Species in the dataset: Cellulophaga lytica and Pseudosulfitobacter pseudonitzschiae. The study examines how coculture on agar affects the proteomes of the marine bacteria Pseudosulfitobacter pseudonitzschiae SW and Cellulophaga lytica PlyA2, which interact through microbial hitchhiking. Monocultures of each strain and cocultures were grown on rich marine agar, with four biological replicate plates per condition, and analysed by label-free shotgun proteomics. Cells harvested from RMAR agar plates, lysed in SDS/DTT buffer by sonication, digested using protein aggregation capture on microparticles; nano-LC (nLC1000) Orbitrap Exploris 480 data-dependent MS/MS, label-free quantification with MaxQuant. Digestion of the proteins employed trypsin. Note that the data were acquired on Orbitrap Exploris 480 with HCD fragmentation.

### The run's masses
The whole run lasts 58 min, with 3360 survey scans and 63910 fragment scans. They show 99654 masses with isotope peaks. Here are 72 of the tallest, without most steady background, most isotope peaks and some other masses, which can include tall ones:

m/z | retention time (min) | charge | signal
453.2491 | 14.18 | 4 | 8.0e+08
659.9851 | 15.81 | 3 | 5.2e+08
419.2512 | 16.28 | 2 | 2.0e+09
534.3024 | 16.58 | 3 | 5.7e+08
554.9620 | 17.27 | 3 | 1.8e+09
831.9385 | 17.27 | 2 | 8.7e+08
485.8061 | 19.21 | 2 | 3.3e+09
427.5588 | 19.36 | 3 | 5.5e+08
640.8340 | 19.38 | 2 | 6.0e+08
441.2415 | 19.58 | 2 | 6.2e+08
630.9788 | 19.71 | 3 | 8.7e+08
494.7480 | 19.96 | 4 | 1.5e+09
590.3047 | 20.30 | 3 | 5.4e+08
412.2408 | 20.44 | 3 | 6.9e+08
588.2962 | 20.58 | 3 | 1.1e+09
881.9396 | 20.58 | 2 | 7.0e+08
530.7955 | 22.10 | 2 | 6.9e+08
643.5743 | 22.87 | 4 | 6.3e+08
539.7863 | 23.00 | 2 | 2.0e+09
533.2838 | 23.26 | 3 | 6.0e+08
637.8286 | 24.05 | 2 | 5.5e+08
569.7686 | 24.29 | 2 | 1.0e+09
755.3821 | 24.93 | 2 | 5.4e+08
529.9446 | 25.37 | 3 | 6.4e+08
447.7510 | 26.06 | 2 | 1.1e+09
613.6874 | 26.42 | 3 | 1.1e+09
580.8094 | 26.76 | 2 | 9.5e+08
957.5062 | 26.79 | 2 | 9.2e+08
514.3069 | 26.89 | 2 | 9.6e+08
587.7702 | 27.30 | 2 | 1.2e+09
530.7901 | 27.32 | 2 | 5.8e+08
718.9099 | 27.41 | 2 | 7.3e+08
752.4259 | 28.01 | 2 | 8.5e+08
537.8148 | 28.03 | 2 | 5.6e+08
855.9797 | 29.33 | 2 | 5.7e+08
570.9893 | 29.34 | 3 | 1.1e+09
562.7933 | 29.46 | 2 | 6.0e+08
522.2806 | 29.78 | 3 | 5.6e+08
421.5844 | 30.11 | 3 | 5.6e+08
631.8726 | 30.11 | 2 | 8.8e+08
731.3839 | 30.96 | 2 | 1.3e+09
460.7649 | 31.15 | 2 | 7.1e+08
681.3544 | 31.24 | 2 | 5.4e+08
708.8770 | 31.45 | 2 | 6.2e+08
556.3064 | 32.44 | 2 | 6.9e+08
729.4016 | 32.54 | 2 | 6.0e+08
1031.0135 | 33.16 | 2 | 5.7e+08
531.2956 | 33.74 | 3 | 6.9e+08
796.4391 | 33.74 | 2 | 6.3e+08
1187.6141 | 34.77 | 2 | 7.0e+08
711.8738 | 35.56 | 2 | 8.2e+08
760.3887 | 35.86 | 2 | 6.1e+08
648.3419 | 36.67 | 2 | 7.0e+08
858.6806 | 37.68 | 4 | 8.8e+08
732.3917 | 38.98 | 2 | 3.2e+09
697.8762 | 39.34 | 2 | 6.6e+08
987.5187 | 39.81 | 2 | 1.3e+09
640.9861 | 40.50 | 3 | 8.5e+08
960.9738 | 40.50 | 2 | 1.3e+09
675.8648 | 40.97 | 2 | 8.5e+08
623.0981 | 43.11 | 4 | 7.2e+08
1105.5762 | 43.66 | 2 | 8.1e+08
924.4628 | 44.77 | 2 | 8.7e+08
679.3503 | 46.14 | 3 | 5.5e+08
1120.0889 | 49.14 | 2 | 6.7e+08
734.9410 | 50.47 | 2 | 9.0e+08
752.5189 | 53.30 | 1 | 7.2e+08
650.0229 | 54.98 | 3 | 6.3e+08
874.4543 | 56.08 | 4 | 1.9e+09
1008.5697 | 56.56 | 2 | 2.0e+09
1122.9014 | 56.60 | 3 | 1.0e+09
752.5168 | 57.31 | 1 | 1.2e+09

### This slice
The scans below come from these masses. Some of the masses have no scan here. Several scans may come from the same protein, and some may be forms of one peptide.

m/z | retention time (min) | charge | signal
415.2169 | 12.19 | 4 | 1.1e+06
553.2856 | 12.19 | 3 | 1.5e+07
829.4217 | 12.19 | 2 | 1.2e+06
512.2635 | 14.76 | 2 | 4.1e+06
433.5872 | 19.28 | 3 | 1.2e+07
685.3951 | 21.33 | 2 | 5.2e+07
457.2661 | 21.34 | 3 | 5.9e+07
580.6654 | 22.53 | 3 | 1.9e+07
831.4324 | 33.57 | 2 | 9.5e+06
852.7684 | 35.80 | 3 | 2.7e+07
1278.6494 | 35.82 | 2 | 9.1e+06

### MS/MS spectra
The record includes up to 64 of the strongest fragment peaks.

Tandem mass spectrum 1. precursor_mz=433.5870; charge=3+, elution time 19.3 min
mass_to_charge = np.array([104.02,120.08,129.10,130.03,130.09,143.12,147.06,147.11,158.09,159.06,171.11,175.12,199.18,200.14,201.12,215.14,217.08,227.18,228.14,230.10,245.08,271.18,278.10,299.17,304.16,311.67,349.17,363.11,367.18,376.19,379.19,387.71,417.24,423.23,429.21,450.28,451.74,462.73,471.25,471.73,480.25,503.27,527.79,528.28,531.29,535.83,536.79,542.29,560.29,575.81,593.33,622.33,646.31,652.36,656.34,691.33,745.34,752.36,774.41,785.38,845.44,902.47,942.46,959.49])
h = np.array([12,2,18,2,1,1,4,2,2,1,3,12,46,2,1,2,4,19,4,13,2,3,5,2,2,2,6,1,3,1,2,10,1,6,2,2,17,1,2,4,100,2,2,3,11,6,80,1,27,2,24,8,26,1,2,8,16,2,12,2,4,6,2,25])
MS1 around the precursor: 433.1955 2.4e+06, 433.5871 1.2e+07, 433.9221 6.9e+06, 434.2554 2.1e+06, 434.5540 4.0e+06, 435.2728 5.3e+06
Peptide matches:
1. ILIGGAKDNLER: very strong, 99%
Source protein: TonB-dependent receptor (Celly_1047, F0RES1)
Peak assignments: {"143.12": "internal-IG-CO", "158.09": "y1-NH3", "171.11": "internal-IG", "175.12": "y1", "199.18": "a2", "200.14": "internal-AK", "227.18": "b2", "228.14": "internal-NL", "299.17": "internal-IGGA", "304.16": "y2", "379.19": "y6-NH3++", "387.71": "y6++", "417.24": "y3", "423.23": "y7++", "429.21": "internal-AKDN", "451.74": "y8++", "471.25": "y9-H2O++", "480.25": "y9++", "527.79": "y10-H2O++", "528.28": "y10-NH3++", "531.29": "y4", "536.79": "y10++", "593.33": "y11++", "646.31": "y5", "774.41": "y6", "845.44": "y7", "902.47": "y8", "942.46": "y9-NH3", "959.49": "y9"}

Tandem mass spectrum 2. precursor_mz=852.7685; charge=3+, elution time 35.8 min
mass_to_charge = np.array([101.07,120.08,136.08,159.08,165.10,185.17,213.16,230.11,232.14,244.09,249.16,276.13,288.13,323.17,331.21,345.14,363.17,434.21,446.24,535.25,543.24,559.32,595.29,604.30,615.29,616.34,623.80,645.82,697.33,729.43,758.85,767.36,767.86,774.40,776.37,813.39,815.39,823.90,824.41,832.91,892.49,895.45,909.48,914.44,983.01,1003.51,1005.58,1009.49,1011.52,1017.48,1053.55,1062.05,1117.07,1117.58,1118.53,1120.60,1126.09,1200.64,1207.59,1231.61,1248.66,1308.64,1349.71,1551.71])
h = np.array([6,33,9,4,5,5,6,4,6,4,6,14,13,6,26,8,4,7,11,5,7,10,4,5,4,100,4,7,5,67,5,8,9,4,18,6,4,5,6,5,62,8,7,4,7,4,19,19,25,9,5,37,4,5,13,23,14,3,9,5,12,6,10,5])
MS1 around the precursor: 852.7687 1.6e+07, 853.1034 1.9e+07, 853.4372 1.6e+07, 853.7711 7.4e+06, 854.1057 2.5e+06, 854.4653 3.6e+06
Peptide matches:
1. ASFQTGFRNPTTQDLYIGLDVGR: very strong, 99%
Source protein: TonB-dependent receptor (Celly_1047, F0RES1)
Peak assignments: {"101.07": "Q immonium", "120.08": "F immonium", "136.08": "Y immonium", "159.08": "b2", "230.11": "internal-QT", "232.14": "y2", "244.09": "internal-QD", "276.13": "internal-FQ", "288.13": "b3-H2O", "331.21": "y3", "345.14": "internal-TQD", "363.17": "internal-SFQ", "434.21": "b4", "446.24": "y4", "535.25": "b5", "543.24": "internal-PTTQD", "559.32": "y5", "595.29": "b11-H2O++", "604.30": "b11++", "616.34": "y6", "645.82": "b12-H2O++", "729.43": "y7", "767.36": "b14-H2O++", "767.86": "b14-NH3++", "774.40": "y14++", "776.37": "b14++", "823.90": "b15-H2O++", "824.41": "b15-NH3++", "832.91": "b15++", "892.49": "y8", "895.45": "b8", "909.48": "y16++", "914.44": "b16++", "983.01": "y17++", "1005.58": "y9", "1009.49": "b9", "1011.52": "y18++", "1053.55": "y19-NH3++", "1062.05": "y19++", "1117.07": "y20-H2O++", "1117.58": "y20-NH3++", "1120.60": "y10", "1126.09": "y20++", "1207.59": "b11", "1248.66": "y11", "1308.64": "b12", "1349.71": "y12", "1551.71": "b14"}

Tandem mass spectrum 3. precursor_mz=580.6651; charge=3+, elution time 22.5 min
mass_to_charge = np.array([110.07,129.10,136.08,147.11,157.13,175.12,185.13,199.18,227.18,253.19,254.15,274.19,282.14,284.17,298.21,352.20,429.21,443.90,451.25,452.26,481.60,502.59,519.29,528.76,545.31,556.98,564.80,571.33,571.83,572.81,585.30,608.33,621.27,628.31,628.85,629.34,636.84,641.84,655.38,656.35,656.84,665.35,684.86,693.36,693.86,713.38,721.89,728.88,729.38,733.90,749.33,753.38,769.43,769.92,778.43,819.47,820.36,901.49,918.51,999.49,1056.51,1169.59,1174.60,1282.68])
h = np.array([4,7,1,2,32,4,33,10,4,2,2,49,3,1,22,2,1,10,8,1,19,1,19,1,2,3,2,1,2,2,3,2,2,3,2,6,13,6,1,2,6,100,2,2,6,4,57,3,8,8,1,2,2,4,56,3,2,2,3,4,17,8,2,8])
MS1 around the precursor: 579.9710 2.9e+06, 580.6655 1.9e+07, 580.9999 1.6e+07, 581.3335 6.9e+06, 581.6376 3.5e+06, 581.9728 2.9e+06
Peptide matches:
1. AILIGGAKDNLERDVR: very strong, 99%
Source protein: TonB-dependent receptor (Celly_1047, F0RES1)
Peak assignments: {"157.13": "a2", "175.12": "y1", "185.13": "b2", "199.18": "internal-IL-CO", "227.18": "internal-IL", "274.19": "y2", "298.21": "b3", "429.21": "internal-AKDN", "451.25": "y7++", "481.60": "y13+++", "519.29": "y14+++", "545.31": "y4", "556.98": "y15+++", "572.81": "y9++", "608.33": "y10++", "636.84": "y11++", "656.35": "y5-H2O", "656.84": "y12-NH3++", "665.35": "y12++", "713.38": "y13-NH3++", "721.89": "y13++", "733.90": "b14++", "769.43": "y6-H2O", "769.92": "y14-NH3++", "778.43": "y14++", "901.49": "y7", "999.49": "y8-NH3"}

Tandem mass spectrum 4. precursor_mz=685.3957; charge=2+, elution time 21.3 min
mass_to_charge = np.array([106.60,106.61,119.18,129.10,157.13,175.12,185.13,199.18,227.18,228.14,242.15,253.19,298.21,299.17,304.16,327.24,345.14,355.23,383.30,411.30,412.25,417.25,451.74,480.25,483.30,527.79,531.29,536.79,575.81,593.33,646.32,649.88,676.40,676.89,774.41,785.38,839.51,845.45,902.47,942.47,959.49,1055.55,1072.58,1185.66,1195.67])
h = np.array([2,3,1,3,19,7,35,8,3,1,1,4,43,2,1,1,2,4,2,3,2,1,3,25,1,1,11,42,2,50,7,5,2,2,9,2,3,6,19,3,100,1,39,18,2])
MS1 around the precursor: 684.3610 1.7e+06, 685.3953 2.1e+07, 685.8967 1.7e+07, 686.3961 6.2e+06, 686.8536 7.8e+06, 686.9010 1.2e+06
Relative to scan 1, this peptide measures about 71.04 Da heavier. Shared peaks include that scan's y6, y7, y8, y8++, y9, y9++, y10++ and y11++. Shifted by that mass: that scan's b2 to 298.21 (b3 here).
Peptide matches:
1. AILIGGAKDNLER: very strong, 99%
Source protein: TonB-dependent receptor (Celly_1047, F0RES1)
Peak assignments: {"157.13": "a2", "175.12": "y1", "185.13": "b2", "199.18": "internal-IL-CO", "227.18": "internal-IL", "228.14": "internal-NL", "298.21": "b3", "299.17": "internal-IGGA", "304.16": "y2", "383.30": "a4", "411.30": "b4", "417.25": "y3", "451.74": "y8++", "480.25": "y9++", "527.79": "y10-H2O++", "531.29": "y4", "536.79": "y10++", "593.33": "y11++", "646.32": "y5", "649.88": "y12++", "774.41": "y6", "839.51": "b9", "845.45": "y7", "902.47": "y8", "942.47": "y9-NH3", "959.49": "y9", "1055.55": "y10-NH3", "1072.58": "y10", "1185.66": "y11", "1195.67": "b12"}

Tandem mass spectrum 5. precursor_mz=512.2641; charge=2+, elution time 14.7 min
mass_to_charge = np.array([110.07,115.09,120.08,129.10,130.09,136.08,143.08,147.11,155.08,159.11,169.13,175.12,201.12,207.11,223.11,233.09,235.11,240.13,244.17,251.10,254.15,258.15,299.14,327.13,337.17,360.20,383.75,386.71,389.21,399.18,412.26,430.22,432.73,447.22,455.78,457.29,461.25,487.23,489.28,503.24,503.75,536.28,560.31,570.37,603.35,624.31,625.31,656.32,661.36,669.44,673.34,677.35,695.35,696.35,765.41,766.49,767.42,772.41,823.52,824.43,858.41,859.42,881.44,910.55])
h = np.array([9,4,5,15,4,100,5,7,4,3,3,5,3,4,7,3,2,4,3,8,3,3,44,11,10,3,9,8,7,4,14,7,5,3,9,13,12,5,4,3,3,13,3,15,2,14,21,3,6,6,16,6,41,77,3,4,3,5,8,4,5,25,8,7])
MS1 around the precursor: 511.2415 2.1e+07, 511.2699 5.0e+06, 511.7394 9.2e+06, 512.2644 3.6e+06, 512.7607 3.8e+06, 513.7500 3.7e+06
Peptide matches:
1. YSVHFNQK at M+1: strong, 85%
Peak assignments: {"110.07": "H immonium", "120.08": "F immonium", "129.10": "y1-H2O", "130.09": "y1-NH3", "136.08": "Y immonium", "147.11": "y1", "223.11": "a2", "233.09": "b2-H2O", "251.10": "b2", "258.15": "y2-NH3", "337.17": "y5++", "386.71": "y6++", "389.21": "y3", "399.18": "internal-HFN", "430.22": "y7++", "487.23": "b4", "503.24": "precursor-NH3++", "503.75": "precursor-NH3++ 13C", "536.28": "y4", "656.32": "y5-NH3", "673.34": "y5", "772.41": "y6"}

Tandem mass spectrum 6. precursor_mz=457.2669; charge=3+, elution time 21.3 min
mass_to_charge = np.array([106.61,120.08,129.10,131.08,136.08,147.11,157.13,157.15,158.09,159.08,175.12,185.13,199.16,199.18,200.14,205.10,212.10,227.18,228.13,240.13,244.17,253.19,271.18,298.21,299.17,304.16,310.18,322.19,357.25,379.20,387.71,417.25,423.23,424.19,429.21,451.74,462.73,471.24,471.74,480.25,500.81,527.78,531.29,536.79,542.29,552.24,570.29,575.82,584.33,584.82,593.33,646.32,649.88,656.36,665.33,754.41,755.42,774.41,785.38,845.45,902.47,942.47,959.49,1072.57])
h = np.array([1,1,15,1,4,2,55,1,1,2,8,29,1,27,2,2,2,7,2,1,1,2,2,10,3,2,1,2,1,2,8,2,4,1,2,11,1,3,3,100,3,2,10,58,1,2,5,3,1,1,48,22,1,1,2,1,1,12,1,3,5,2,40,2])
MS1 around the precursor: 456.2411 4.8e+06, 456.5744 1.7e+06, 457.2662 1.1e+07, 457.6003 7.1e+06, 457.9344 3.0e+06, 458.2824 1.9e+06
The same neutral mass as scan 4, at another charge and at about the same time. Recurring here: that scan's y7, y8, y8++, y9, y9++, y10, y10++ and y11++.
Peptide matches:
1. AILIGGAKDNLER: very strong, 99%
Source protein: TonB-dependent receptor (Celly_1047, F0RES1)
Peak assignments: {"157.13": "a2", "158.09": "y1-NH3", "175.12": "y1", "185.13": "b2", "199.18": "internal-IL-CO", "200.14": "internal-AK", "227.18": "internal-IL", "228.13": "internal-NL", "298.21": "b3", "299.17": "internal-IGGA", "304.16": "y2", "379.20": "y6-NH3++", "387.71": "y6++", "417.25": "y3", "423.23": "y7++", "429.21": "internal-AKDN", "451.74": "y8++", "471.24": "y9-H2O++", "471.74": "y9-NH3++", "480.25": "y9++", "527.78": "y10-H2O++", "531.29": "y4", "536.79": "y10++", "584.33": "y11-H2O++", "584.82": "y11-NH3++", "593.33": "y11++", "646.32": "y5", "774.41": "y6", "845.45": "y7", "902.47": "y8", "959.49": "y9", "1072.57": "y10"}

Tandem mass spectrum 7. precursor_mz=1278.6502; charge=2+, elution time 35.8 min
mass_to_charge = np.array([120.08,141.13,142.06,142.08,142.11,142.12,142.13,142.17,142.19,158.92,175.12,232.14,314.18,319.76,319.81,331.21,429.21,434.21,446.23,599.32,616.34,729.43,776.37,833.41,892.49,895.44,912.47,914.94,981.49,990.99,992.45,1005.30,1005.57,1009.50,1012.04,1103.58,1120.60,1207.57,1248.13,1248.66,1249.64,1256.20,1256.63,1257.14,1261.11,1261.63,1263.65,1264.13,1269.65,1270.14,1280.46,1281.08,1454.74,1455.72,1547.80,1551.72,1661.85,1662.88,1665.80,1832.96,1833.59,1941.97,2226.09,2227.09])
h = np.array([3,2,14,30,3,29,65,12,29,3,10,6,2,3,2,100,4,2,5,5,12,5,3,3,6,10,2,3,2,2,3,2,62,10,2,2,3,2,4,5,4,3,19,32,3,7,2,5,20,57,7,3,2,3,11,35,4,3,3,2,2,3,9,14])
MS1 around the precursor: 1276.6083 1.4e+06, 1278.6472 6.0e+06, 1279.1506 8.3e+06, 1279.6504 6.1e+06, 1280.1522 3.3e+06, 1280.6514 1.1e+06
Same neutral mass as scan 2, at another charge and at about the same time. Recurring here: scan 2's y3, y4, y6, y7, y8, y9, y10 and y11.
Peptide matches:
1. ASFQTGFRNPTTQDLYIGLDVGR: very strong, 99%
Source protein: TonB-dependent receptor (Celly_1047, F0RES1)
Peak assignments: {"120.08": "F immonium", "175.12": "y1", "232.14": "y2", "314.18": "y3-NH3", "331.21": "y3", "429.21": "y4-NH3", "434.21": "b4", "446.23": "y4", "599.32": "y6-NH3", "616.34": "y6", "729.43": "y7", "776.37": "b14++", "892.49": "y8", "895.44": "b8", "981.49": "a9", "990.99": "b18-NH3++", "992.45": "b9-NH3", "1005.57": "y9", "1009.50": "b9", "1103.58": "y10-NH3", "1120.60": "y10", "1207.57": "b11", "1248.66": "y11", "1269.65": "precursor-H2O++", "1270.14": "precursor-NH3++", "1547.80": "y14", "1551.72": "b14", "1661.85": "y15", "2226.09": "b20", "2227.09": "b20 13C"}

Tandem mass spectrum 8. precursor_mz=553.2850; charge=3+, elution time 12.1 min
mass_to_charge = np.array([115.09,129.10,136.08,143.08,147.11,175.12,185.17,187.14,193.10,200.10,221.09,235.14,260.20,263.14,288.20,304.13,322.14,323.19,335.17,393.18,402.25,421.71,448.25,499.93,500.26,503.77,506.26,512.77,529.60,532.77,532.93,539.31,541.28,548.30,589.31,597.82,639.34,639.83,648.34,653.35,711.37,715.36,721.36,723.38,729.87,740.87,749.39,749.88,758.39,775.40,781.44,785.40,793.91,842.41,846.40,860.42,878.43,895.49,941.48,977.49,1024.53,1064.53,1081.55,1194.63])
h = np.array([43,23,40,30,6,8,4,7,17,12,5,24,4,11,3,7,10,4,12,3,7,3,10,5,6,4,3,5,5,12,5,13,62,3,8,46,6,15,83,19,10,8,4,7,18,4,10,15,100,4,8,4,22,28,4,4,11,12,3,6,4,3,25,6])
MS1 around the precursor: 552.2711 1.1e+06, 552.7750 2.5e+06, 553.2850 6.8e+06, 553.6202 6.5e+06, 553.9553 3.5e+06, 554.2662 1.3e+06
Peptide matches:
1. AAGYTLGENKNHNLR: very strong, 99%
Source protein: TonB-dependent receptor (Celly_1047, F0RES1)
Peak assignments: {"115.09": "a2", "136.08": "Y immonium", "143.08": "b2", "175.12": "y1", "193.10": "internal-GY-CO", "200.10": "b3", "221.09": "internal-GY", "288.20": "y2", "304.13": "internal-GYT-H2O", "322.14": "internal-GYT", "393.18": "internal-AGYT", "402.25": "y3", "448.25": "y7++", "503.77": "y8-H2O++", "512.77": "y8++", "529.60": "y14+++", "532.77": "y9-NH3++", "539.31": "y4", "541.28": "y9++", "589.31": "y10-NH3++", "597.82": "y10++", "639.34": "y11-H2O++", "639.83": "y11-NH3++", "648.34": "y11++", "653.35": "y5", "721.36": "y12-NH3++", "729.87": "y12++", "749.39": "y13-H2O++", "749.88": "y13-NH3++", "758.39": "y13++", "781.44": "y6", "785.40": "y14-NH3++", "793.91": "y14++", "895.49": "y7", "1024.53": "y8", "1064.53": "y9-NH3", "1081.55": "y9", "1194.63": "y10"}

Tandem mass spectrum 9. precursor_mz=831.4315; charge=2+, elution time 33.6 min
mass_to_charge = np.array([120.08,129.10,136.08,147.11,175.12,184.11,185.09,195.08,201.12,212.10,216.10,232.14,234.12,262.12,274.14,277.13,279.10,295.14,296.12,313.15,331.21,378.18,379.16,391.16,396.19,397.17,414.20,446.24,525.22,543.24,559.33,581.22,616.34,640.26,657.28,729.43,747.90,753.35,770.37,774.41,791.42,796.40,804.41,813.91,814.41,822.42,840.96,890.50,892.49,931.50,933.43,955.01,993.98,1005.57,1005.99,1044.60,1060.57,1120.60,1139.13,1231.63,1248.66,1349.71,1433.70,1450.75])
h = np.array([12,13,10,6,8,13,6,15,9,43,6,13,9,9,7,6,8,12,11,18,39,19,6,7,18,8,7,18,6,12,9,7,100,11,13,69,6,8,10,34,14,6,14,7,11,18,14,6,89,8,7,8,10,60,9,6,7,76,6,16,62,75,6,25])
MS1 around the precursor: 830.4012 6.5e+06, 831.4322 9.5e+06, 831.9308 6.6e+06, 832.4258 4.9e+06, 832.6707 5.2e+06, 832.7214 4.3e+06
Compared with scan 2, the neutral mass is about 894.44 Da lighter. The peaks in common include that scan's y6, y7, y8, y9, y10, y11, y12 and y14++. Shifted by that mass: scan 2's b11 to 313.15 (b3 here), b12 to 414.20 (b4 here), b14 to 657.28 (b6 here).
Peptide matches:
1. NPTTQDLYIGLDVGR: very strong, 99%
Source protein: TonB-dependent receptor (Celly_1047, F0RES1)
Peak assignments: {"136.08": "Y immonium", "175.12": "y1", "184.11": "a2", "195.08": "b2-NH3", "212.10": "b2", "232.14": "y2", "295.14": "b3-H2O", "296.12": "b3-NH3", "313.15": "b3", "331.21": "y3", "396.19": "b4-H2O", "397.17": "b4-NH3", "414.20": "b4", "543.24": "internal-PTTQD", "616.34": "y6", "640.26": "b6-NH3", "657.28": "b6", "729.43": "y7", "753.35": "b7-NH3", "770.37": "b7", "774.41": "y14++", "822.42": "precursor-H2O++", "892.49": "y8", "933.43": "b8", "1005.57": "y9", "1120.60": "y10", "1231.63": "y11-NH3", "1248.66": "y11", "1349.71": "y12", "1450.75": "y13"}

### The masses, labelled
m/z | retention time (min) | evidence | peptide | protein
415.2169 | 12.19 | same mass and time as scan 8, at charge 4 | AAGYTLGENKNHNLR | TonB-dependent receptor (F0RES1)
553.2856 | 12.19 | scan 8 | AAGYTLGENKNHNLR | TonB-dependent receptor (F0RES1)
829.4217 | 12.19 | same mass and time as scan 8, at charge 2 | AAGYTLGENKNHNLR | TonB-dependent receptor (F0RES1)
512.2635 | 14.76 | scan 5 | YSVHFNQK at M+1 | -
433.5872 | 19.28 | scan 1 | ILIGGAKDNLER | TonB-dependent receptor (F0RES1)
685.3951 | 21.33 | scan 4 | AILIGGAKDNLER | TonB-dependent receptor (F0RES1)
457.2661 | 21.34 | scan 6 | AILIGGAKDNLER | TonB-dependent receptor (F0RES1)
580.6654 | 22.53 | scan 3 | AILIGGAKDNLERDVR | TonB-dependent receptor (F0RES1)
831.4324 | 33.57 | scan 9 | NPTTQDLYIGLDVGR | TonB-dependent receptor (F0RES1)
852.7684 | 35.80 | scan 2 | ASFQTGFRNPTTQDLYIGLDVGR | TonB-dependent receptor (F0RES1)
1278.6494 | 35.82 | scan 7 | ASFQTGFRNPTTQDLYIGLDVGR | TonB-dependent receptor (F0RES1)

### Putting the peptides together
- Scans 1, 2, 3, 4, 6, 7, 8 and 9: 6 peptides of TonB-dependent receptor (Celly_1047, F0RES1). These scans cover residues 611-664 of its 934 residues.